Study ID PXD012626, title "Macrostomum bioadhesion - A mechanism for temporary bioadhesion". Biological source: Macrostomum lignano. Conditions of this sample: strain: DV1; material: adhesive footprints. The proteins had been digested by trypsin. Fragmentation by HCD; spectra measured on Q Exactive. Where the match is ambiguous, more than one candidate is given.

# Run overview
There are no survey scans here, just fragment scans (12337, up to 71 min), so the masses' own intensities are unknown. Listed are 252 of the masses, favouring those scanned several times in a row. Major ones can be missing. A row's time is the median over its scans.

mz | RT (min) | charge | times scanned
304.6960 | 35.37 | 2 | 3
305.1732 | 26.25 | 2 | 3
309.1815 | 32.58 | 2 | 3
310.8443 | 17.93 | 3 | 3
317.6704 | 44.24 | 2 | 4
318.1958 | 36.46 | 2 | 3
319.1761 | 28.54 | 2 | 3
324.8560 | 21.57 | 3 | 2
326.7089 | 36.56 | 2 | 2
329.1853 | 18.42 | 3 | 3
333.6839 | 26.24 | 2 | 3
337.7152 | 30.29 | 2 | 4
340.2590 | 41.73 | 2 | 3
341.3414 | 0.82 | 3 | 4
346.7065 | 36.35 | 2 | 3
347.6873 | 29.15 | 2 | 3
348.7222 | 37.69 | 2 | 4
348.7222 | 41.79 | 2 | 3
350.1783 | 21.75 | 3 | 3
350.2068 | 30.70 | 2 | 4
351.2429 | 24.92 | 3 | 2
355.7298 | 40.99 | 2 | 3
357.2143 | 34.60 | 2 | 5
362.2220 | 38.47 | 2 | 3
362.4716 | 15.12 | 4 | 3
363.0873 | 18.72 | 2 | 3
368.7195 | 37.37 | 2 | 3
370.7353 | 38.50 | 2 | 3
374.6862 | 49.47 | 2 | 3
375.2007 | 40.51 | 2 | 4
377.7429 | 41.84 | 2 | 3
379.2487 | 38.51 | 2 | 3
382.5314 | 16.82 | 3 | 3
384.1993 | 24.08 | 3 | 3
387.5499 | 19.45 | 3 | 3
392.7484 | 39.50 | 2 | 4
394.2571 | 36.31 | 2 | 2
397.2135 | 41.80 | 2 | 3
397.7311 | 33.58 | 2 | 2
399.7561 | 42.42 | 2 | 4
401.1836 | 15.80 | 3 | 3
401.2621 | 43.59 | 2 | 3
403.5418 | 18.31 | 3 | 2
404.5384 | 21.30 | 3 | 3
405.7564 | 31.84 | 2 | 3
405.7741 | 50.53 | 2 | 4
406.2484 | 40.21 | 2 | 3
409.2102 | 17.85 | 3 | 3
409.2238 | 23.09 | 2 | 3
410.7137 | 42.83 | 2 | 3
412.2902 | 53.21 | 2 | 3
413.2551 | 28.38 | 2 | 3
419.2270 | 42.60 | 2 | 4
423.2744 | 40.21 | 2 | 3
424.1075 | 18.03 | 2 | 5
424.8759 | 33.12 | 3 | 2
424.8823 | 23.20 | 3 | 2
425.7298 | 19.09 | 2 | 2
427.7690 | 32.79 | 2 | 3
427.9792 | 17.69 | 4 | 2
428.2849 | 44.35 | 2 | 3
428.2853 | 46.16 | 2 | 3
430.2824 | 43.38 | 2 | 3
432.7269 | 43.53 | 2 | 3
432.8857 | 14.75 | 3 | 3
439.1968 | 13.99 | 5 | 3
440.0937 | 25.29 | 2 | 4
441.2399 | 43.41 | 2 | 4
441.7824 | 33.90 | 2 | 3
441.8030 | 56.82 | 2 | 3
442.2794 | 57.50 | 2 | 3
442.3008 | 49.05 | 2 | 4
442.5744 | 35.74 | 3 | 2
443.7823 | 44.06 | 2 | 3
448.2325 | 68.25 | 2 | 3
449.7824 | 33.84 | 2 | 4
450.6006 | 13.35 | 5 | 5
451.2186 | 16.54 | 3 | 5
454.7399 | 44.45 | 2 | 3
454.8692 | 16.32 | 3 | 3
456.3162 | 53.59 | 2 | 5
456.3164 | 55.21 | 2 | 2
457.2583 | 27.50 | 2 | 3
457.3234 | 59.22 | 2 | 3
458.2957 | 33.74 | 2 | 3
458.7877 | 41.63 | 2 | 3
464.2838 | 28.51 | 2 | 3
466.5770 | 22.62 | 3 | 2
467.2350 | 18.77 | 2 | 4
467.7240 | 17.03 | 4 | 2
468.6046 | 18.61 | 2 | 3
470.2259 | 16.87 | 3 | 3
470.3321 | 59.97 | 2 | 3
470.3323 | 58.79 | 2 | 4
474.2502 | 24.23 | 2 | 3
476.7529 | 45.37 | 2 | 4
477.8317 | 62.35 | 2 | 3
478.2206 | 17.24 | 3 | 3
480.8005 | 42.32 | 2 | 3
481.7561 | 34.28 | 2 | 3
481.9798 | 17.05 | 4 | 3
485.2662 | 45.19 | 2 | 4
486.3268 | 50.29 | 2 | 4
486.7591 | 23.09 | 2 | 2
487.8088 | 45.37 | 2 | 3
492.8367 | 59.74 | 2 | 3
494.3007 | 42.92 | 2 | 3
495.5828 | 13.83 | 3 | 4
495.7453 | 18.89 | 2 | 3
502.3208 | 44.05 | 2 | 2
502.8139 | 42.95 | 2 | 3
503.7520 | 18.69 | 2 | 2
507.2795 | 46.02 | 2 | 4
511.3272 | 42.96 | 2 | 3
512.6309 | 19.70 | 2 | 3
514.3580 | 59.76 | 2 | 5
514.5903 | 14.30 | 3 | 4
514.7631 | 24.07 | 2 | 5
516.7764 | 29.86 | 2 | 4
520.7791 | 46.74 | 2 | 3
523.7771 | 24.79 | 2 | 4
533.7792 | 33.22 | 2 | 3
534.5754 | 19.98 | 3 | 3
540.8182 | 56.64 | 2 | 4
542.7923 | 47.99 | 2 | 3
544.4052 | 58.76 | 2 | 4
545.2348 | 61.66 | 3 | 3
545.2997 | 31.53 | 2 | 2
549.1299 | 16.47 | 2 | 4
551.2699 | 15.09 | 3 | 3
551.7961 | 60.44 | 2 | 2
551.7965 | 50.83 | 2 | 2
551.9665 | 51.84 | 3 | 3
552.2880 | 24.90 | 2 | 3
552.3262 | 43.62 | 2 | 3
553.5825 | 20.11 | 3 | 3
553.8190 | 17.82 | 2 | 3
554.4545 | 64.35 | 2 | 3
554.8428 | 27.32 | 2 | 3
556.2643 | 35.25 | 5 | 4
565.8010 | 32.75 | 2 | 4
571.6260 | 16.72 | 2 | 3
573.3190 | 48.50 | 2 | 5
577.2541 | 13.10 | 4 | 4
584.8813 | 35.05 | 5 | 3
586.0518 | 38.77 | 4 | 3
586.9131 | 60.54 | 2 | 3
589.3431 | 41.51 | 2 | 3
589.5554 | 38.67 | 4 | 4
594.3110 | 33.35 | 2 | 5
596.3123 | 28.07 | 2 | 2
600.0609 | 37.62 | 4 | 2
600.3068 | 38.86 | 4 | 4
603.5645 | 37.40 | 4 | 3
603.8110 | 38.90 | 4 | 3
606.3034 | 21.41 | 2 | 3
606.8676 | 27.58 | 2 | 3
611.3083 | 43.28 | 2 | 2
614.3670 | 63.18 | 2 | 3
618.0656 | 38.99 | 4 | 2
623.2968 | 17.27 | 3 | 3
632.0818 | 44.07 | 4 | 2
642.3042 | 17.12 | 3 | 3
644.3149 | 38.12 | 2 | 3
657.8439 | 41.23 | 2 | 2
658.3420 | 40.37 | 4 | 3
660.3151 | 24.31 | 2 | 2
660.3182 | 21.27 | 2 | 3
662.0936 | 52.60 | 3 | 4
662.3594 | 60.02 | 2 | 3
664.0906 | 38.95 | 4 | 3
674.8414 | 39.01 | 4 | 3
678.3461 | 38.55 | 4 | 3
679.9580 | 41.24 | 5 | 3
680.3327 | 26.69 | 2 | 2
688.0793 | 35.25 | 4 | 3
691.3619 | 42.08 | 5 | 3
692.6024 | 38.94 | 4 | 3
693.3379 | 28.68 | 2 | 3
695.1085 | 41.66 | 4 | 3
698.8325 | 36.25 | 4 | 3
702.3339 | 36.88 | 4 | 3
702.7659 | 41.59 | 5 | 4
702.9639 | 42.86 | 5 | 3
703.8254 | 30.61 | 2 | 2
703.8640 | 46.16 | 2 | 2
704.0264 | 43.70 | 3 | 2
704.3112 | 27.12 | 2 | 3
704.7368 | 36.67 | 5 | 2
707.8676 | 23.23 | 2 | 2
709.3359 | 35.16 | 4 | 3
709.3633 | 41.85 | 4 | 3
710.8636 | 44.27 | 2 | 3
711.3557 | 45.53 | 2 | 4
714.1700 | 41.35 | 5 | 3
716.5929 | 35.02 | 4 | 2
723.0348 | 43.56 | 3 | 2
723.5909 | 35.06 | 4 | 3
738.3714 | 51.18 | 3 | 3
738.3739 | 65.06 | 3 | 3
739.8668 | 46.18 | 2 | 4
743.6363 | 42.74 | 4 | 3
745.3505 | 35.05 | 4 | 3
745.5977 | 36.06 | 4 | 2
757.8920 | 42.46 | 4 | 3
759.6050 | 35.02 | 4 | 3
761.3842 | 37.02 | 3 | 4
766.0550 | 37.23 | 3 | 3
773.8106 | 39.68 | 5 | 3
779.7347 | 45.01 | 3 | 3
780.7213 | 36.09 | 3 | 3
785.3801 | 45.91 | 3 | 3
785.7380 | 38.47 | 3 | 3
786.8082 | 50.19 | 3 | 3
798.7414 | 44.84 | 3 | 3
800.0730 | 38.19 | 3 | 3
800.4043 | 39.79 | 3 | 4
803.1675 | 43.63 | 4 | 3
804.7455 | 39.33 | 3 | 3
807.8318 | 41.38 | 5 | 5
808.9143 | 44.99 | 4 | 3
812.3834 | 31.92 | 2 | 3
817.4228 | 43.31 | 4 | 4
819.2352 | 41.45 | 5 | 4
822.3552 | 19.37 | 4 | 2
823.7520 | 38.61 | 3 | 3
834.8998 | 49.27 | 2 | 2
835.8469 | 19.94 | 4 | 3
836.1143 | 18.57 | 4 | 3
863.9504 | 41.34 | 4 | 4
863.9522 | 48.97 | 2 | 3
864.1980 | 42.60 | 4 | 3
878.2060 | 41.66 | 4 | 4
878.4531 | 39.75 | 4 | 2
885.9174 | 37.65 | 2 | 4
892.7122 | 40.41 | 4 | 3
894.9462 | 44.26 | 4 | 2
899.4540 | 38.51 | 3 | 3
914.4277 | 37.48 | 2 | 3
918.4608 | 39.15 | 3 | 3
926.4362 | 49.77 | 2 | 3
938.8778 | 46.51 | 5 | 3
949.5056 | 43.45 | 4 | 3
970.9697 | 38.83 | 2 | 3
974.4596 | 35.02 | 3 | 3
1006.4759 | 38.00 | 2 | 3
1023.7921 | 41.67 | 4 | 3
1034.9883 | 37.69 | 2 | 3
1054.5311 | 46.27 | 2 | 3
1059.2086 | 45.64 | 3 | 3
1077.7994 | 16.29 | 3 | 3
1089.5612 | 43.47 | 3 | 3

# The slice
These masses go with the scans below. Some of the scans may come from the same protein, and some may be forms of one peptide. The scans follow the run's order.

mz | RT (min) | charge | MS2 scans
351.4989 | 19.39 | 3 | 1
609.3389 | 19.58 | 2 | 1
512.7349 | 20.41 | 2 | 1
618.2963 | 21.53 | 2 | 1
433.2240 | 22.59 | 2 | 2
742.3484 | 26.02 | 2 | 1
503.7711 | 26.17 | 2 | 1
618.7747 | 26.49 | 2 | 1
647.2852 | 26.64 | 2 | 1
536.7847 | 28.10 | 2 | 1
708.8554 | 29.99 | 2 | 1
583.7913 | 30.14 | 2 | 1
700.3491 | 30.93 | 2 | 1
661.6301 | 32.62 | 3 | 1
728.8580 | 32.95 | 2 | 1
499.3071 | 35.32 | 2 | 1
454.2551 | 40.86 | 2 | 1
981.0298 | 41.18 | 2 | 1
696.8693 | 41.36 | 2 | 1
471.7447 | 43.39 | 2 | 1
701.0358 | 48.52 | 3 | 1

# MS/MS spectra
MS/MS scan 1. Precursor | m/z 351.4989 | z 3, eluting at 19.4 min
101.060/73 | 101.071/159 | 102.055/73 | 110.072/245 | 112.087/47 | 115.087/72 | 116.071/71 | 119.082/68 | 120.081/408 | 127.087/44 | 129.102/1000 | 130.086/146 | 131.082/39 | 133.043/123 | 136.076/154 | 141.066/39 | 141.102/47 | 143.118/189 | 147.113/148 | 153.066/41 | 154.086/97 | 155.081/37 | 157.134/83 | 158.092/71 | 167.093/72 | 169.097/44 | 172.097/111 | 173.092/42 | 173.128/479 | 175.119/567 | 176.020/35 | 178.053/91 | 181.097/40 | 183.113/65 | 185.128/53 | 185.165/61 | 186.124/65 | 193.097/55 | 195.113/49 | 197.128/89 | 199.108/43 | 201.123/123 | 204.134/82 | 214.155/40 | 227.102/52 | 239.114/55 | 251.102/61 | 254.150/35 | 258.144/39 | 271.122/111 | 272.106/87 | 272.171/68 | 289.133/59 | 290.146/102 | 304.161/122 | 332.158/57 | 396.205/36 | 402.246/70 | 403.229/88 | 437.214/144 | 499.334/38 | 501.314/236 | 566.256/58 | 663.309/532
ID: TC(+57.02)KPEFDR
How sure: 99%
What each peak is:
| m/z | ion |
|---|---|
| 102.055 | imm E |
| 112.087 | imm R-NH3 |
| 120.081 | imm F |
| 133.043 | imm C(cam) |
| 158.092 | y_1-NH3+ |
| 175.119 | y_1+ |
| 290.146 | y_2+ |
| 332.158 | y_5++ |
| 396.205 | y_6++ |
| 437.214 | y_3+ |
| 566.256 | y_4+ |
| 663.309 | y_5+ |

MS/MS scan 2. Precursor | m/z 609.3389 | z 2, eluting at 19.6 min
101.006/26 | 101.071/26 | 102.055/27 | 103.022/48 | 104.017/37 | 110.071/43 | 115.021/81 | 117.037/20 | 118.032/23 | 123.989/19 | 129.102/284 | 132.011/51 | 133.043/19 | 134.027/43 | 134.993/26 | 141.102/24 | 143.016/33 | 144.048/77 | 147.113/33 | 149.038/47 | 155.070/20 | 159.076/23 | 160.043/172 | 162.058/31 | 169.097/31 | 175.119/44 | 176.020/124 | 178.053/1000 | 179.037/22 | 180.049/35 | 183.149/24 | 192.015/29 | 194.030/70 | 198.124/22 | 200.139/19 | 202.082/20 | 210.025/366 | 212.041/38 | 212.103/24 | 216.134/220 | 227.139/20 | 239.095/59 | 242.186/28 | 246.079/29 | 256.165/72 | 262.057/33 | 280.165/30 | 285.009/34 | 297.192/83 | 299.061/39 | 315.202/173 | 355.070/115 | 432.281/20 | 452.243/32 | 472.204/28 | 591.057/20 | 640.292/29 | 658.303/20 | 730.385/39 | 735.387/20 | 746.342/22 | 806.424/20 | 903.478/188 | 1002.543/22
ID: SKVPASSESVVK
How sure: 99%
What each peak is:
| m/z | ion |
|---|---|
| 102.055 | imm E |
| 129.102 | y_1-H2O+ |
| 147.113 | y_1+ |
| 198.124 | b_2-H2O+ |
| 216.134 | b_2+ |
| 297.192 | b_3-H2O+ |
| 315.202 | b_3+ |
| 432.281 | y_4+ |
| 452.243 | y_9++ |
| 735.387 | y_7+ |
| 806.424 | y_8+ |
| 903.478 | y_9+ |
| 1002.543 | y_10+ |

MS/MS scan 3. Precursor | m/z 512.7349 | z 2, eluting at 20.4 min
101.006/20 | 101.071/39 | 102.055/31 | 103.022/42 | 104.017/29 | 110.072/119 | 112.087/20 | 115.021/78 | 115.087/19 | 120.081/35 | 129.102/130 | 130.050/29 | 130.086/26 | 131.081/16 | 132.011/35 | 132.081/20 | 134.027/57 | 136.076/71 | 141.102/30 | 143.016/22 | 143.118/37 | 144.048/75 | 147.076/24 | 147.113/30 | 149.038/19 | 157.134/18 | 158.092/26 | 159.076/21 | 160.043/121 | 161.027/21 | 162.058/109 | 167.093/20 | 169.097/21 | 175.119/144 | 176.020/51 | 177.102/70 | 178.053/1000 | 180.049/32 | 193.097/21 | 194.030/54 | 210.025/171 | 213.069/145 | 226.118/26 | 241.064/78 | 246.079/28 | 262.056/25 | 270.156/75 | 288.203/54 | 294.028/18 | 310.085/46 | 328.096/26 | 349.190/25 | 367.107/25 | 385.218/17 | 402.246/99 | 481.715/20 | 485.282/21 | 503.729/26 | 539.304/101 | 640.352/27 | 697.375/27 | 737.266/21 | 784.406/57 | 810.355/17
ID: C(+39.99)PSGTHNIR
How sure: 70%
What each peak is:
| m/z | ion |
|---|---|
| 110.072 | imm H |
| 112.087 | imm R-NH3 |
| 158.092 | y_1-NH3+ |
| 175.119 | y_1+ |
| 213.069 | a_2+ |
| 241.064 | b_2+ |
| 270.156 | y_4++ |
| 288.203 | y_2+ |
| 310.085 | b_3-H2O+ |
| 328.096 | b_3+ |
| 349.190 | y_6++ |
| 367.107 | b_4-H2O+ |
| 385.218 | y_3-NH3+ |
| 402.246 | y_3+ |
| 503.729 | precursor-H2O++ |
| 539.304 | y_4+ |
| 640.352 | y_5+ |
| 697.375 | y_6+ |
| 737.266 | b_7+ |
| 784.406 | y_7+ |

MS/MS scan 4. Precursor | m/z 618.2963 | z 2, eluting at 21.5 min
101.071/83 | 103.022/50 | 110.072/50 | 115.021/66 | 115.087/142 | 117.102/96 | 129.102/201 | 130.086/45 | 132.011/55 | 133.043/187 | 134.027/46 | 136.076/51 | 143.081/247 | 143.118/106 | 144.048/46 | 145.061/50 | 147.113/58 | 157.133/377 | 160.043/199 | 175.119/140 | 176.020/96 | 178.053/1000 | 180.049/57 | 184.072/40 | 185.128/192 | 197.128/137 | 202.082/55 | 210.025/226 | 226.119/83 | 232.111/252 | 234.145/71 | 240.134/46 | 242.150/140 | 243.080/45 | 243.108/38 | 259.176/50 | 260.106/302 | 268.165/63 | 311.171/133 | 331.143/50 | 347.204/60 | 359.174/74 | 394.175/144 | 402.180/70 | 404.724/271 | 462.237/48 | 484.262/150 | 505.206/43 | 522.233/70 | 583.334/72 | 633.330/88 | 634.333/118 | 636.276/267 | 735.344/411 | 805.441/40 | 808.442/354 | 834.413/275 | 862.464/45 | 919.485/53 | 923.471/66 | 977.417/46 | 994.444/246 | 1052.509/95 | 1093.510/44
ID: AAVC(+57.02)VVNQC(+57.02)SK
How sure: 99%
What each peak is:
| m/z | ion |
|---|---|
| 101.071 | imm Q |
| 115.087 | a_2+ |
| 129.102 | y_1-H2O+ |
| 130.086 | y_1-NH3+ |
| 133.043 | imm C(cam) |
| 143.081 | b_2+ |
| 147.113 | y_1+ |
| 234.145 | y_2+ |
| 242.150 | b_3+ |
| 331.143 | internal-AVC(+57.02) |
| 359.174 | y_6-H2O++ |
| 394.175 | y_3+ |
| 402.180 | b_4+ |
| 505.206 | y_4-NH3+ |
| 522.233 | y_4+ |
| 636.276 | y_5+ |
| 735.344 | y_6+ |
| 834.413 | y_7+ |
| 977.417 | y_8-NH3+ |
| 994.444 | y_8+ |
| 1093.510 | y_9+ |

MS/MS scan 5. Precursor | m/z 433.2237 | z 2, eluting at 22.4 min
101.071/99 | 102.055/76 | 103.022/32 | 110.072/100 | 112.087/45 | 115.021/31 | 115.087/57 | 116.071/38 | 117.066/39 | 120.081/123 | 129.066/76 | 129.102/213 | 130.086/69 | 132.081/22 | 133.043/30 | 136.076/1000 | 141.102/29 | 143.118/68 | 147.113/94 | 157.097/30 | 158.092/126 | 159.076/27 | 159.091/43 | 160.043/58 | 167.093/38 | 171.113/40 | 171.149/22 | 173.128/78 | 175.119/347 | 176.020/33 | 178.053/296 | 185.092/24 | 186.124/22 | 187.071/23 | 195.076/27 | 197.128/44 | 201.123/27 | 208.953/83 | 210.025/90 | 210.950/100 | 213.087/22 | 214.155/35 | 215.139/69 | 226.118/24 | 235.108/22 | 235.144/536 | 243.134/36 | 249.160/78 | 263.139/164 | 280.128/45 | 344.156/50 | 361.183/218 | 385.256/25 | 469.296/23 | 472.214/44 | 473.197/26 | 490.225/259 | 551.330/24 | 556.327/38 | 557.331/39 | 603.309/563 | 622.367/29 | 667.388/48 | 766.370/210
ID: VYIEGER
How sure: 98%
What each peak is:
| m/z | ion |
|---|---|
| 102.055 | imm E |
| 112.087 | imm R-NH3 |
| 136.076 | imm Y |
| 158.092 | y_1-NH3+ |
| 159.076 | internal-EG-CO |
| 175.119 | y_1+ |
| 187.071 | internal-EG |
| 215.139 | internal-IE-CO |
| 235.144 | a_2+ |
| 243.134 | internal-IE |
| 263.139 | b_2+ |
| 344.156 | y_3-NH3+ |
| 361.183 | y_3+ |
| 472.214 | y_4-H2O+ |
| 473.197 | y_4-NH3+ |
| 490.225 | y_4+ |
| 603.309 | y_5+ |
| 766.370 | y_6+ |

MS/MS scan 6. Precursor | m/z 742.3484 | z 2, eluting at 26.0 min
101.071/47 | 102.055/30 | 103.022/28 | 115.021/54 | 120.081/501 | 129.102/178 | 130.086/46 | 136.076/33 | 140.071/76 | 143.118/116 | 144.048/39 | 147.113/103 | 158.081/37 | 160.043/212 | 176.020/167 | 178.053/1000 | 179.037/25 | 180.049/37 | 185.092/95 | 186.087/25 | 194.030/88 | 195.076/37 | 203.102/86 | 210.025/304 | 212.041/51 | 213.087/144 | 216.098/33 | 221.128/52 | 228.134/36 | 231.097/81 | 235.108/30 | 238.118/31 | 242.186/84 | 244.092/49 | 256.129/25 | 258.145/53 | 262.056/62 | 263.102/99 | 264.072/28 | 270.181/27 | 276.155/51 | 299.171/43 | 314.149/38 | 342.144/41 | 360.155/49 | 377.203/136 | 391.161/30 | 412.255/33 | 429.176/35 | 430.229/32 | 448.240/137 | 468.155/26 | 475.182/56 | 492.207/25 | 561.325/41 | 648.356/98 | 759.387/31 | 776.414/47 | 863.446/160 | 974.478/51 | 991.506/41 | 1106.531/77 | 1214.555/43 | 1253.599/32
ID: ETFDQSQSLATEK
How sure: 99%
What each peak is:
| m/z | ion |
|---|---|
| 101.071 | imm Q |
| 102.055 | a_1+ |
| 120.081 | imm F |
| 129.102 | y_1-H2O+ |
| 130.086 | y_1-NH3+ |
| 147.113 | y_1+ |
| 203.102 | a_2+ |
| 213.087 | b_2-H2O+ |
| 231.097 | b_2+ |
| 258.145 | y_2-H2O+ |
| 276.155 | y_2+ |
| 360.155 | b_3-H2O+ |
| 377.203 | y_3+ |
| 391.161 | internal-FDQ |
| 430.229 | y_4-H2O+ |
| 448.240 | y_4+ |
| 475.182 | b_4-H2O+ |
| 492.207 | internal-TFDQ |
| 561.325 | y_5+ |
| 648.356 | y_6+ |
| 759.387 | y_7-NH3+ |
| 776.414 | y_7+ |
| 863.446 | y_8+ |
| 974.478 | y_9-NH3+ |
| 991.506 | y_9+ |
| 1106.531 | y_10+ |
| 1253.599 | y_11+ |

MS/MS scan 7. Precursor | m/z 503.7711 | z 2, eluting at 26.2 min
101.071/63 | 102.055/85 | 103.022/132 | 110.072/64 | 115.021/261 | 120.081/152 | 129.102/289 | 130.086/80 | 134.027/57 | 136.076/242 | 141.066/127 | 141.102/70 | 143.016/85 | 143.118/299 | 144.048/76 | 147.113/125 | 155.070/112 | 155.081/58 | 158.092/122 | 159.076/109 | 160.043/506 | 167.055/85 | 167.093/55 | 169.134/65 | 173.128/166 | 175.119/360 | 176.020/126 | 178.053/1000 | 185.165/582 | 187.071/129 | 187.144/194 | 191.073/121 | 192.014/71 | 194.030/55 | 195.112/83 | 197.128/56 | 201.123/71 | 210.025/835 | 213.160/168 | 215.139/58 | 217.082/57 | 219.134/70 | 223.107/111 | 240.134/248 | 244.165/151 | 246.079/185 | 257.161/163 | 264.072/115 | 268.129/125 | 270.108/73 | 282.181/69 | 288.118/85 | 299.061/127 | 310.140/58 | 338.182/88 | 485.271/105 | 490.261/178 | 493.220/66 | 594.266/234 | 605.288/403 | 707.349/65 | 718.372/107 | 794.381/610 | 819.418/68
ID: LVSITSC(+57.02)AR
How sure: 99%
What each peak is:
| m/z | ion |
|---|---|
| 158.092 | y_1-NH3+ |
| 175.119 | y_1+ |
| 185.165 | a_2+ |
| 213.160 | b_2+ |
| 282.181 | b_3-H2O+ |
| 493.220 | y_4+ |
| 594.266 | y_5+ |
| 707.349 | y_6+ |
| 794.381 | y_7+ |

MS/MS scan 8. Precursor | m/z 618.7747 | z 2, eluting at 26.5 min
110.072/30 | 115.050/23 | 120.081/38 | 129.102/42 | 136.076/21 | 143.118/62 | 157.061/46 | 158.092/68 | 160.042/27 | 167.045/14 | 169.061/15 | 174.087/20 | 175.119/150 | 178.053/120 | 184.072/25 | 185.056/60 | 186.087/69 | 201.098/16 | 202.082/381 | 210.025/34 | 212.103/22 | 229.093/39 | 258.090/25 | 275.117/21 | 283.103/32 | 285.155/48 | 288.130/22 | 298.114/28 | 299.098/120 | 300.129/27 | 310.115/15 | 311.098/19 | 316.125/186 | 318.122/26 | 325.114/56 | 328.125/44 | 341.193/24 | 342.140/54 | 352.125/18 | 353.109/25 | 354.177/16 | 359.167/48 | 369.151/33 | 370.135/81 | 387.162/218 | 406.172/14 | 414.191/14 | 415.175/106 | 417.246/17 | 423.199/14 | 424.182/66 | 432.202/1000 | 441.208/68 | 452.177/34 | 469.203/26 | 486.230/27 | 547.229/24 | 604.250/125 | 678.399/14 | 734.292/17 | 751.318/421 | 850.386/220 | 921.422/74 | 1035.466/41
ID: SNNAVFGDPC(+57.02)R
How sure: 99%
What each peak is:
| m/z | ion |
|---|---|
| 120.081 | imm F |
| 158.092 | y_1-NH3+ |
| 174.087 | a_2+ |
| 175.119 | y_1+ |
| 184.072 | b_2-H2O+ |
| 185.056 | b_2-NH3+ |
| 186.087 | internal-NA |
| 201.098 | internal-NN-CO |
| 202.082 | b_2+ |
| 229.093 | internal-NN |
| 258.090 | internal-PC(+57.02) |
| 285.155 | internal-NAV |
| 288.130 | a_3+ |
| 298.114 | b_3-H2O+ |
| 299.098 | b_3-NH3+ |
| 300.129 | internal-NNA |
| 316.125 | b_3+ |
| 318.122 | y_2-NH3+ |
| 359.167 | a_4+ |
| 369.151 | b_4-H2O+ |
| 370.135 | b_4-NH3+ |
| 387.162 | b_4+ |
| 414.191 | y_3-H2O+ |
| 415.175 | y_3-NH3+ |
| 432.202 | y_3+ |
| 469.203 | b_5-NH3+ |
| 486.230 | b_5+ |
| 547.229 | y_4+ |
| 604.250 | y_5+ |
| 734.292 | y_6-NH3+ |
| 751.318 | y_6+ |
| 850.386 | y_7+ |
| 921.422 | y_8+ |
| 1035.466 | y_9+ |

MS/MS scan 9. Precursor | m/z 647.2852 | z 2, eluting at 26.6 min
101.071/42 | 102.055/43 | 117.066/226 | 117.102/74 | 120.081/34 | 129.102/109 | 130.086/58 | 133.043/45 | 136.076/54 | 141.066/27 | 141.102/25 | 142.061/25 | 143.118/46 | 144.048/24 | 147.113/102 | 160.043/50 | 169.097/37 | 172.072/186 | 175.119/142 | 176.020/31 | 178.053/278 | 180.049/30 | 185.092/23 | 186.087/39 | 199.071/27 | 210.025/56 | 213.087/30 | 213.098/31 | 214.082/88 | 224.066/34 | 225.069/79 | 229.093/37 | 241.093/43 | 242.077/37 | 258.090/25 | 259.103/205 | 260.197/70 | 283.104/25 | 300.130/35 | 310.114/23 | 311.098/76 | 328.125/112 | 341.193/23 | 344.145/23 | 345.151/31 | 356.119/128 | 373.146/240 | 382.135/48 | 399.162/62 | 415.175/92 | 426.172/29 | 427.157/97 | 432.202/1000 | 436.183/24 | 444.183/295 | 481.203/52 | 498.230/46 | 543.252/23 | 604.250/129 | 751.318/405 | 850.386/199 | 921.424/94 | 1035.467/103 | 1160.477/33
Compared with scan 8, the neutral mass is about 57.02 Da heavier. Shared peaks include scan 8's y_1+, y_3+, y_5+, y_6+, y_7+, y_8+ and y_9+. Shifted by that mass: that scan's b_2+ to 259.103, b_3+ to 373.146, b_4+ to 444.183, b_5+ to 543.252.
ID: (+57.02)-SNNAVFGDPC(+57.02)R
How sure: 70%
What each peak is:
| m/z | ion |
|---|---|
| 117.066 | a_1+ |
| 120.081 | imm F |
| 133.043 | imm C(cam) |
| 175.119 | y_1+ |
| 185.092 | internal-DP-CO |
| 186.087 | internal-NA |
| 213.087 | internal-DP |
| 229.093 | internal-NN |
| 241.093 | b_2-H2O+ |
| 242.077 | b_2-NH3+ |
| 258.090 | internal-PC(+57.02) |
| 259.103 | b_2+ |
| 300.130 | internal-NNA |
| 345.151 | a_3+ |
| 356.119 | b_3-NH3+ |
| 373.146 | b_3+ |
| 415.175 | y_3-NH3+ |
| 426.172 | b_4-H2O+ |
| 427.157 | b_4-NH3+ |
| 432.202 | y_3+ |
| 444.183 | b_4+ |
| 543.252 | b_5+ |
| 604.250 | y_5+ |
| 751.318 | y_6+ |
| 850.386 | y_7+ |
| 921.424 | y_8+ |
| 1035.467 | y_9+ |

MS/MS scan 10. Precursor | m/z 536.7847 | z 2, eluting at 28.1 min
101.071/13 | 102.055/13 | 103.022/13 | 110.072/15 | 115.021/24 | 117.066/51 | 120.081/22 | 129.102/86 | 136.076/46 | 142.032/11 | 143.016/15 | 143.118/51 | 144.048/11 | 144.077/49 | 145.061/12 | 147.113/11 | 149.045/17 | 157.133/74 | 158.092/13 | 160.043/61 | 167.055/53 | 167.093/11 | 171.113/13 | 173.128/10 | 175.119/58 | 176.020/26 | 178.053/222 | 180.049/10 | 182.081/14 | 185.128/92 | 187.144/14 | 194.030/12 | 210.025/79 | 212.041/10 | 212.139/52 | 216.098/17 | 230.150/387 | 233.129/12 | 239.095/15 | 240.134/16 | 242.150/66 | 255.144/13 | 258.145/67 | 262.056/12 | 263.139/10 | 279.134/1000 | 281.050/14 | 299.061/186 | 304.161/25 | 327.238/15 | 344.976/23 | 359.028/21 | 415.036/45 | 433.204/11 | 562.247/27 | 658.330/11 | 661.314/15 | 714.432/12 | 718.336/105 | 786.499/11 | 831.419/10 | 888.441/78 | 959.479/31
ID: LAGLGVEEER
How sure: 99%
What each peak is:
| m/z | ion |
|---|---|
| 102.055 | imm E |
| 157.133 | a_2+ |
| 158.092 | y_1-NH3+ |
| 175.119 | y_1+ |
| 185.128 | b_2+ |
| 242.150 | b_3+ |
| 304.161 | y_2+ |
| 433.204 | y_3+ |
| 562.247 | y_4+ |
| 661.314 | y_5+ |
| 718.336 | y_6+ |
| 831.419 | y_7+ |
| 888.441 | y_8+ |
| 959.479 | y_9+ |

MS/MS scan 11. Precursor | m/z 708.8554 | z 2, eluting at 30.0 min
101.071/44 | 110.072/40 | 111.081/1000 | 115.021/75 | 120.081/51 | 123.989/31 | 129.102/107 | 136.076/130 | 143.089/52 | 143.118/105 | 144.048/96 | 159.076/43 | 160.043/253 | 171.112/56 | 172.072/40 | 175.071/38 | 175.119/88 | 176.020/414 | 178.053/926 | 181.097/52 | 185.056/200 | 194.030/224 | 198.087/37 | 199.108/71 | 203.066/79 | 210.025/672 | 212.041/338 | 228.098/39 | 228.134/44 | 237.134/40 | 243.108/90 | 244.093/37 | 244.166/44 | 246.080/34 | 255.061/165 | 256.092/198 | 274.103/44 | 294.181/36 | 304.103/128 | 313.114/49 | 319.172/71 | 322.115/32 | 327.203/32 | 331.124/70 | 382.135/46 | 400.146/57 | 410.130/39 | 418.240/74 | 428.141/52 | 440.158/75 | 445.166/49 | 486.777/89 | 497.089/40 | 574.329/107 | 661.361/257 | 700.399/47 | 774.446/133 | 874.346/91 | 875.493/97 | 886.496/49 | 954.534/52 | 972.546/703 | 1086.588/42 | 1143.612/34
ID: DSAGNPTLSGVVSGR
How sure: 99%
What each peak is:
| m/z | ion |
|---|---|
| 175.071 | a_2+ |
| 175.119 | y_1+ |
| 185.056 | b_2-H2O+ |
| 203.066 | b_2+ |
| 243.108 | internal-AGN |
| 256.092 | b_3-H2O+ |
| 274.103 | b_3+ |
| 313.114 | b_4-H2O+ |
| 319.172 | y_3+ |
| 331.124 | b_4+ |
| 418.240 | y_4+ |
| 428.141 | b_5-NH3+ |
| 445.166 | b_5+ |
| 486.777 | y_10++ |
| 574.329 | y_6+ |
| 661.361 | y_7+ |
| 774.446 | y_8+ |
| 875.493 | y_9+ |
| 954.534 | y_10-H2O+ |
| 972.546 | y_10+ |
| 1086.588 | y_11+ |
| 1143.612 | y_12+ |

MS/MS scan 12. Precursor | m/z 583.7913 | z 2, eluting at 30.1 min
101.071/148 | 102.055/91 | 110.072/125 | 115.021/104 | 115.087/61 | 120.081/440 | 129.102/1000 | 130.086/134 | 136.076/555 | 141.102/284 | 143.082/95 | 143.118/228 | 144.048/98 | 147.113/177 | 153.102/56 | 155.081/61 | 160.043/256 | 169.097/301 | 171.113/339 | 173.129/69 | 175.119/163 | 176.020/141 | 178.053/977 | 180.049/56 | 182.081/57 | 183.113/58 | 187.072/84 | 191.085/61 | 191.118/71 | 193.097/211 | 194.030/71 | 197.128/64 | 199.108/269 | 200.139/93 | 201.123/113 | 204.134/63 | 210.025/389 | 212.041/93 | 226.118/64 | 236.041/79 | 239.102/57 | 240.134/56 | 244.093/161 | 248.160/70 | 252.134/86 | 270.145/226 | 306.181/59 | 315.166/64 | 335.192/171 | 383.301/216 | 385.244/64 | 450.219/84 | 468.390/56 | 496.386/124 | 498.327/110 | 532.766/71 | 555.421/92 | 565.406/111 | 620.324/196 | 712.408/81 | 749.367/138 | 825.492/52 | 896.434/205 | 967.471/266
ID: TPAFEGLDSTK via the M+1 peak
How sure: 99%
What each peak is:
| m/z | ion |
|---|---|
| 102.055 | imm E |
| 120.081 | imm F |
| 129.102 | y_1-H2O+ |
| 130.086 | y_1-NH3+ |
| 147.113 | y_1+ |
| 171.113 | a_2+ |
| 199.108 | b_2+ |
| 248.160 | y_2+ |
| 252.134 | b_3-H2O+ |
| 270.145 | b_3+ |
| 335.192 | y_3+ |
| 450.219 | y_4+ |
| 532.766 | y_10++ |
| 620.324 | y_6+ |
| 749.367 | y_7+ |
| 896.434 | y_8+ |
| 967.471 | y_9+ |

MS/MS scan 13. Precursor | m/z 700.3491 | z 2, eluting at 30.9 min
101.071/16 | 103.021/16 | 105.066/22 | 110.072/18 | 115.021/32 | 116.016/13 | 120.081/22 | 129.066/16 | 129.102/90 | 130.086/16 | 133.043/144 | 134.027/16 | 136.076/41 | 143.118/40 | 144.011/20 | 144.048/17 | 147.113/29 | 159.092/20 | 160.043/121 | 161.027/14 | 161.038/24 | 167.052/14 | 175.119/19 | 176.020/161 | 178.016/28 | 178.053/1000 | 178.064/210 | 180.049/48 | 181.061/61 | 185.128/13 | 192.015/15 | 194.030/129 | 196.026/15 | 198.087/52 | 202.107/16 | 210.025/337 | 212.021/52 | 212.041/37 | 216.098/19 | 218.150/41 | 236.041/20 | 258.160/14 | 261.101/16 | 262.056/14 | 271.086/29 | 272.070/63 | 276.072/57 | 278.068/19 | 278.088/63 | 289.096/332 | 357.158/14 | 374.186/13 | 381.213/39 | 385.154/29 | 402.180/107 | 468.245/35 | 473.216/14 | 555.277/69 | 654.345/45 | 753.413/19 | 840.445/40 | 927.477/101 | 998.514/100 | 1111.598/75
ID: C(+57.02)QLASSVVSSYAK
How sure: 99%
What each peak is:
| m/z | ion |
|---|---|
| 101.071 | imm Q |
| 129.102 | y_1-H2O+ |
| 130.086 | y_1-NH3+ |
| 133.043 | a_1+ |
| 136.076 | imm Y |
| 147.113 | y_1+ |
| 218.150 | y_2+ |
| 261.101 | a_2+ |
| 271.086 | b_2-H2O+ |
| 272.070 | b_2-NH3+ |
| 289.096 | b_2+ |
| 374.186 | a_3+ |
| 381.213 | y_3+ |
| 385.154 | b_3-NH3+ |
| 402.180 | b_3+ |
| 468.245 | y_4+ |
| 473.216 | b_4+ |
| 555.277 | y_5+ |
| 654.345 | y_6+ |
| 753.413 | y_7+ |
| 840.445 | y_8+ |
| 927.477 | y_9+ |
| 998.514 | y_10+ |
| 1111.598 | y_11+ |

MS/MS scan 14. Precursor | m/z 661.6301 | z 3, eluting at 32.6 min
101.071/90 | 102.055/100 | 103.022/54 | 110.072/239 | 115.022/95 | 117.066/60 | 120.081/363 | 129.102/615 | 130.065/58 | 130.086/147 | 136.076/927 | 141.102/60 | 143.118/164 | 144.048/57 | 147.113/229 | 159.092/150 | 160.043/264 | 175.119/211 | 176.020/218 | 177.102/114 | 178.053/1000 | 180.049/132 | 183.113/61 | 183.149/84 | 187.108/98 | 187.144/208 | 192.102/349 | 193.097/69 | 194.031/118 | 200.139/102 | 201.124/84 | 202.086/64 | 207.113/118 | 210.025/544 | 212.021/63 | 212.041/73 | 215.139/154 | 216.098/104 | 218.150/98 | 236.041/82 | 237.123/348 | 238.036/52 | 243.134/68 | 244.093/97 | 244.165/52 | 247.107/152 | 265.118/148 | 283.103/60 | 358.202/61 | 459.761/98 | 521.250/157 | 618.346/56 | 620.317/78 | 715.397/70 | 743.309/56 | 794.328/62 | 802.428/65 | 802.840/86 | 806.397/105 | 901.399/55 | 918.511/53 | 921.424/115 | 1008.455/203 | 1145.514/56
ID: YTITEDNHSDWVSC(+57.02)VR via the M+1 peak
How sure: 99%
What each peak is:
| m/z | ion |
|---|---|
| 102.055 | imm E |
| 110.072 | imm H |
| 136.076 | imm Y |
| 159.092 | imm W |
| 175.119 | y_1+ |
| 237.123 | a_2+ |
| 247.107 | b_2-H2O+ |
| 265.118 | b_2+ |
| 521.250 | y_4+ |
| 620.317 | y_5+ |
| 743.309 | y_12-H2O++ |
| 794.328 | y_13-NH3++ |
| 802.840 | y_13++ |
| 806.397 | y_6+ |
| 901.399 | y_15-NH3++ |
| 921.424 | y_7+ |
| 1008.455 | y_8+ |
| 1145.514 | y_9+ |

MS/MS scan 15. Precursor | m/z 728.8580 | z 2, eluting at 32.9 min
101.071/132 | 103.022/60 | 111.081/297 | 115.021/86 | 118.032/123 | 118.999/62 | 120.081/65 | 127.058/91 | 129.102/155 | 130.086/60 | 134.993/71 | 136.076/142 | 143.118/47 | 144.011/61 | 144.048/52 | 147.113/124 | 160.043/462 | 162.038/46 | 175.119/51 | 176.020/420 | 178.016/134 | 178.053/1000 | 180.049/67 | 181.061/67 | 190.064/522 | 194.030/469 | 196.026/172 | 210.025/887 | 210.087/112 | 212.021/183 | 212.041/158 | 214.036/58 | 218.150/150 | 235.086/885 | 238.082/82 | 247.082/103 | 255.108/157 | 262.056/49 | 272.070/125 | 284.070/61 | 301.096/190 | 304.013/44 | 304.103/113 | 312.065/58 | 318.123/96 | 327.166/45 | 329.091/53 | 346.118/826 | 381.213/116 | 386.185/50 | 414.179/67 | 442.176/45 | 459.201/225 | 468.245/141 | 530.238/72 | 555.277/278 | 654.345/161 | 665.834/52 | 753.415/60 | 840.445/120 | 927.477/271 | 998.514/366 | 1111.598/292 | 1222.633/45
Relative to scan 13, this peptide measures about 57.02 Da heavier. Recurring here: that scan's y_4+, y_5+, y_6+, y_7+, y_8+, y_9+, y_10+ and y_11+. Moved by the same mass: scan 13's b_2+ to 346.118, b_3+ to 459.201, b_4+ to 530.238.
ID: (+57.02)-C(+57.02)QLASSVVSSYAK
How sure: 65%
What each peak is:
| m/z | ion |
|---|---|
| 101.071 | imm Q |
| 129.102 | y_1-H2O+ |
| 130.086 | y_1-NH3+ |
| 136.076 | imm Y |
| 147.113 | y_1+ |
| 190.064 | a_1+ |
| 218.150 | y_2+ |
| 318.123 | a_2+ |
| 329.091 | b_2-NH3+ |
| 346.118 | b_2+ |
| 381.213 | y_3+ |
| 442.176 | b_3-NH3+ |
| 459.201 | b_3+ |
| 468.245 | y_4+ |
| 530.238 | b_4+ |
| 555.277 | y_5+ |
| 654.345 | y_6+ |
| 753.415 | y_7+ |
| 840.445 | y_8+ |
| 927.477 | y_9+ |
| 998.514 | y_10+ |
| 1111.598 | y_11+ |
| 1222.633 | y_12-NH3+ |

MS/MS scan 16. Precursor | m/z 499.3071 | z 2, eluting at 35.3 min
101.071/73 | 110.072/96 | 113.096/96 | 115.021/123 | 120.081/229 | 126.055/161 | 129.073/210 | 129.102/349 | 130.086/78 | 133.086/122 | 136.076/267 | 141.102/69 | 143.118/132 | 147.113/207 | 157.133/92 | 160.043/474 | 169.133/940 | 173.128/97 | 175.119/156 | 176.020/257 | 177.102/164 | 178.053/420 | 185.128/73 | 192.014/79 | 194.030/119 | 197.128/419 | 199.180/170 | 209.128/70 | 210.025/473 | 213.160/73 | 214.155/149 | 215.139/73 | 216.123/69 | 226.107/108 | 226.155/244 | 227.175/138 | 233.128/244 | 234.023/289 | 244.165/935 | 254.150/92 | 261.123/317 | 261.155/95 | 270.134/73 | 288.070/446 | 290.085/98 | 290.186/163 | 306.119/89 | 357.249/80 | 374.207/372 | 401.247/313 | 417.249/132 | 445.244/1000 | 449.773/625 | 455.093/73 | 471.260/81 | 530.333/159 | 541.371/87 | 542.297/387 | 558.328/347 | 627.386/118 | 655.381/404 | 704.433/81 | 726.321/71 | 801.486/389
ID: VPPYLAIPK
How sure: 99%
What each peak is:
| m/z | ion |
|---|---|
| 129.102 | y_1-H2O+ |
| 130.086 | y_1-NH3+ |
| 136.076 | imm Y |
| 147.113 | y_1+ |
| 169.133 | a_2+ |
| 197.128 | b_2+ |
| 226.155 | y_2-H2O+ |
| 244.165 | y_2+ |
| 357.249 | y_3+ |
| 374.207 | internal-PYL |
| 401.247 | y_7++ |
| 445.244 | internal-PYLA |
| 449.773 | y_8++ |
| 471.260 | internal-PPYL |
| 541.371 | y_5+ |
| 542.297 | internal-PPYLA |
| 558.328 | internal-PYLAI |
| 655.381 | internal-PPYLAI |
| 704.433 | y_6+ |
| 801.486 | y_7+ |

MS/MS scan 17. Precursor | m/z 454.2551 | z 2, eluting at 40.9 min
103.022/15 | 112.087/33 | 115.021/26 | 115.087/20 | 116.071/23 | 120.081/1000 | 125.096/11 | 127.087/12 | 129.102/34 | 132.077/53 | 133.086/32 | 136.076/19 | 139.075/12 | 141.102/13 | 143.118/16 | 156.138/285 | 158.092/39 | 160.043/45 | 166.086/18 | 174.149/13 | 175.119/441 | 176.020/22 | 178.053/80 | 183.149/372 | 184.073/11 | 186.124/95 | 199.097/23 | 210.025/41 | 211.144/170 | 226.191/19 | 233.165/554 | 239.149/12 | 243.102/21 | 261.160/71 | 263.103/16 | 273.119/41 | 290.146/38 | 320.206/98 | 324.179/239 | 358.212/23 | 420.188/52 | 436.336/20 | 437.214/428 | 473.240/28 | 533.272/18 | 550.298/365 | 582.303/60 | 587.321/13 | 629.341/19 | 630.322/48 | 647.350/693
ID: no confident match

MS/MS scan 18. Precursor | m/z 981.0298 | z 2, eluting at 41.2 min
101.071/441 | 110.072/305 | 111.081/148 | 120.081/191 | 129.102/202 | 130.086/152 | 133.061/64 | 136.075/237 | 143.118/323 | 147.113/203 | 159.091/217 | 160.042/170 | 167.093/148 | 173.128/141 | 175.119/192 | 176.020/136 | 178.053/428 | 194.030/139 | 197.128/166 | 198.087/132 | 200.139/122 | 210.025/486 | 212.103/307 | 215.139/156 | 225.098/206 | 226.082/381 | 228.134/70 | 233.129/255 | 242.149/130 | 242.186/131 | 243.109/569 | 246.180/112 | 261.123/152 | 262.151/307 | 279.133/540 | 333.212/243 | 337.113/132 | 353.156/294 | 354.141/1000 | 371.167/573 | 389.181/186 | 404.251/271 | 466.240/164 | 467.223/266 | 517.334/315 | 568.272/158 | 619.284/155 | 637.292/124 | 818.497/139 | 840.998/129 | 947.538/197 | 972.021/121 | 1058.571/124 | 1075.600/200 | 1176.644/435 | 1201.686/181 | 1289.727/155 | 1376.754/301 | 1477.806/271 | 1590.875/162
ID: QNQLTSLTQESTILASVK
How sure: 99%
What each peak is:
| m/z | ion |
|---|---|
| 101.071 | a_1+ |
| 129.102 | y_1-H2O+ |
| 130.086 | y_1-NH3+ |
| 147.113 | y_1+ |
| 197.128 | internal-LT-H2O |
| 215.139 | internal-LT |
| 225.098 | b_2-H2O+ |
| 226.082 | b_2-NH3+ |
| 242.149 | internal-QL |
| 243.109 | b_2+ |
| 246.180 | y_2+ |
| 333.212 | y_3+ |
| 353.156 | b_3-H2O+ |
| 354.141 | b_3-NH3+ |
| 371.167 | b_3+ |
| 404.251 | y_4+ |
| 466.240 | b_4-H2O+ |
| 467.223 | b_4-NH3+ |
| 517.334 | y_5+ |
| 568.272 | b_5-NH3+ |
| 818.497 | y_8+ |
| 947.538 | y_9+ |
| 972.021 | precursor-H2O++ |
| 1058.571 | y_10-NH3+ |
| 1075.600 | y_10+ |
| 1176.644 | y_11+ |
| 1289.727 | y_12+ |
| 1376.754 | y_13+ |
| 1477.806 | y_14+ |

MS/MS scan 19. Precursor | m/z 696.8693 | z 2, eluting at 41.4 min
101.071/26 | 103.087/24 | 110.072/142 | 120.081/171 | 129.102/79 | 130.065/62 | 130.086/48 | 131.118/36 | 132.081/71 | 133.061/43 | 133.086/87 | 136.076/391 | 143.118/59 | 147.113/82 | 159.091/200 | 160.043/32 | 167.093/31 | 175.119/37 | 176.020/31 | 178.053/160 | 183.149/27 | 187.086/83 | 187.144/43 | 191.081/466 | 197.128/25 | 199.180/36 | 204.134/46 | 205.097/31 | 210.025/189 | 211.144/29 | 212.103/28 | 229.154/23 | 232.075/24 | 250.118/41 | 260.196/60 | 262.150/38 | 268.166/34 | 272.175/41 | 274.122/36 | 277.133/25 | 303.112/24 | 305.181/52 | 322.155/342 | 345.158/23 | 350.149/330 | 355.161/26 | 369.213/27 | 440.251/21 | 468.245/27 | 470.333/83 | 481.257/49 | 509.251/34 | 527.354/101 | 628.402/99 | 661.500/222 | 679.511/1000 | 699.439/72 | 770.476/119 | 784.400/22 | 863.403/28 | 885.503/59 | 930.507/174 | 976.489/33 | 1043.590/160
ID: YWLC(+57.02)AATGPLIK
How sure: 99%
What each peak is:
| m/z | ion |
|---|---|
| 129.102 | y_1-H2O+ |
| 130.086 | y_1-NH3+ |
| 136.076 | imm Y |
| 147.113 | y_1+ |
| 159.091 | imm W |
| 260.196 | y_2+ |
| 268.166 | internal-GPL |
| 303.112 | internal-C(+57.02)AA |
| 322.155 | a_2+ |
| 345.158 | internal-LC(+57.02)A |
| 350.149 | b_2+ |
| 369.213 | internal-TGPL |
| 470.333 | y_4+ |
| 527.354 | y_5+ |
| 628.402 | y_6+ |
| 699.439 | y_7+ |
| 770.476 | y_8+ |
| 930.507 | y_9+ |
| 1043.590 | y_10+ |

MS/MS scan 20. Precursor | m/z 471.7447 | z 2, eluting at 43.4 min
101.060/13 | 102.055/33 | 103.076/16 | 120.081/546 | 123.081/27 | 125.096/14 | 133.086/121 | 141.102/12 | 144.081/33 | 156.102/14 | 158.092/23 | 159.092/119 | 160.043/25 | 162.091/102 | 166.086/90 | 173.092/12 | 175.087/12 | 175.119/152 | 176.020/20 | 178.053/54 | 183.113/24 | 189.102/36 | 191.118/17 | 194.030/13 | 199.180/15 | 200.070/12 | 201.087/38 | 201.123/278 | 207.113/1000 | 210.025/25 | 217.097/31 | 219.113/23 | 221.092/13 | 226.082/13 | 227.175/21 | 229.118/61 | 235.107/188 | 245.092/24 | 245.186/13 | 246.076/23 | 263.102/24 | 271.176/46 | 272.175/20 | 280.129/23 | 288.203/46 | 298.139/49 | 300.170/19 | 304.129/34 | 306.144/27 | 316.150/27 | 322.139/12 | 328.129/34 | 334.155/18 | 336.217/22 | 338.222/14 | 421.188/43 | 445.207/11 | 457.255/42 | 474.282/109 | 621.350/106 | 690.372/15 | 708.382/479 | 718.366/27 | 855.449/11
ID: SFSFWLR
How sure: 99%
What each peak is:
| m/z | ion |
|---|---|
| 120.081 | imm F |
| 158.092 | y_1-NH3+ |
| 159.092 | imm W |
| 175.119 | y_1+ |
| 207.113 | a_2+ |
| 217.097 | b_2-H2O+ |
| 235.107 | b_2+ |
| 271.176 | y_2-NH3+ |
| 272.175 | internal-WL-CO |
| 288.203 | y_2+ |
| 300.170 | internal-WL |
| 304.129 | b_3-H2O+ |
| 322.139 | b_3+ |
| 334.155 | internal-FW |
| 421.188 | internal-SFW |
| 457.255 | y_3-NH3+ |
| 474.282 | y_3+ |
| 621.350 | y_4+ |
| 690.372 | y_5-H2O+ |
| 708.382 | y_5+ |
| 855.449 | y_6+ |

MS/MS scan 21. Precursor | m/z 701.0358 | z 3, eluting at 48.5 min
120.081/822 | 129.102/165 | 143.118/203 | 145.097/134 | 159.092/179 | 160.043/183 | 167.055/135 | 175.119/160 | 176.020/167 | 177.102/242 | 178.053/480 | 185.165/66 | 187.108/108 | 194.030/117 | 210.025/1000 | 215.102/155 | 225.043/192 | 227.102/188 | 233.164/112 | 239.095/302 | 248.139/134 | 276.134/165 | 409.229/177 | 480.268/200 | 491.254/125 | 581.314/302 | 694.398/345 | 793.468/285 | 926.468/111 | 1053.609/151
ID: ATGSC(+57.02)SDLVGVFIVLTAPHR via the M+1 peak
How sure: 90%
What each peak is:
| m/z | ion |
|---|---|
| 120.081 | imm F |
| 145.097 | a_2+ |
| 175.119 | y_1+ |
| 409.229 | y_3+ |
| 480.268 | y_4+ |
| 581.314 | y_5+ |
| 694.398 | y_6+ |
| 793.468 | y_7+ |
| 1053.609 | y_9+ |

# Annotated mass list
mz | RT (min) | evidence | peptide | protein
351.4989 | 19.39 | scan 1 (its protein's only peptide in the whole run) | TC(+57.02)KPEFDR | Ion_trans domain-containing protein (A0A1I8IFK1) (rests on one peptide)
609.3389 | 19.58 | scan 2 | SKVPASSESVVK | SUEL-type lectin domain-containing protein (A0A1I8JL43)
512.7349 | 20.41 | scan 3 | C(+39.99)PSGTHNIR (uncertain) | SUEL-type lectin domain-containing protein (A0A1I8JL43), if the peptide is right
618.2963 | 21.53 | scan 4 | AAVC(+57.02)VVNQC(+57.02)SK | SUEL-type lectin domain-containing protein (A0A1I8JL43)
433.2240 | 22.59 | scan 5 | VYIEGER | SUEL-type lectin domain-containing protein (A0A1I8JL43)
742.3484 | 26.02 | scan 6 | ETFDQSQSLATEK | VWFA domain-containing protein (A0A1I8I9X3)
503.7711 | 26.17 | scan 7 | LVSITSC(+57.02)AR | SUEL-type lectin domain-containing protein (A0A1I8JL43)
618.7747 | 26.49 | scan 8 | SNNAVFGDPC(+57.02)R | SUEL-type lectin domain-containing protein (A0A1I8JL43)
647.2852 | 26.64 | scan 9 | (+57.02)-SNNAVFGDPC(+57.02)R (uncertain) | SUEL-type lectin domain-containing protein (A0A1I8JL43), if the peptide is right
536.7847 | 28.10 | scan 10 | LAGLGVEEER | VWFA domain-containing protein (A0A1I8I9X3)
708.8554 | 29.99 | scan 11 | DSAGNPTLSGVVSGR | SUEL-type lectin domain-containing protein (A0A1I8JL43)
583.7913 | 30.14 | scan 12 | TPAFEGLDSTK via the M+1 peak | VWFA domain-containing protein (A0A1I8I9X3)
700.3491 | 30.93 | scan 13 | C(+57.02)QLASSVVSSYAK | SUEL-type lectin domain-containing protein (A0A1I8JL43)
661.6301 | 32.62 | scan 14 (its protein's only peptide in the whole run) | YTITEDNHSDWVSC(+57.02)VR via the M+1 peak | Small ribosomal subunit protein RACK1 (A0A1I8HXC9) (rests on one peptide)
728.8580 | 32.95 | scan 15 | (+57.02)-C(+57.02)QLASSVVSSYAK (uncertain) | SUEL-type lectin domain-containing protein (A0A1I8JL43), if the peptide is right
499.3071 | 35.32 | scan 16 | VPPYLAIPK | SUEL-type lectin domain-containing protein (A0A1I8JL43)
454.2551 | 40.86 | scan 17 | unassigned | -
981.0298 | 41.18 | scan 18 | QNQLTSLTQESTILASVK | VWFA domain-containing protein (A0A1I8I9X3)
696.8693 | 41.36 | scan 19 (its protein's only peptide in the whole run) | YWLC(+57.02)AATGPLIK | Small ribosomal subunit protein RACK1 (A0A1I8HXC9) (rests on one peptide)
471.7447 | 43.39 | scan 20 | SFSFWLR | SUEL-type lectin domain-containing protein (A0A1I8JL43)
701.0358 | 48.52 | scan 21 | ATGSC(+57.02)SDLVGVFIVLTAPHR via the M+1 peak | VWFA domain-containing protein (A0A1I8I9X3)

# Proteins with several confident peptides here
- Scans 2, 4, 5, 7, 8, 11, 13, 16 and 20: 9 peptides of SUEL-type lectin domain-containing protein (A0A1I8JL43). These scans cover residues 139-149, 415-427, 615-625, 837-843, 2006-2014, 2839-2850, 2890-2898, 3496-3502 and 3652-3666 of its 4266 residues. Scans 3, 9 and 15 may belong here too.
- Scans 6, 10, 12, 18 and 21: 5 peptides of VWFA domain-containing protein (A0A1I8I9X3). These scans cover residues 494-506, 509-518, 587-604, 657-667 and 762-781 of its 1820 residues.
- Scans 14 and 19: 2 peptides of Small ribosomal subunit protein RACK1 (A0A1I8HXC9). These scans cover residues 139-154 and 245-256 of its 320 residues.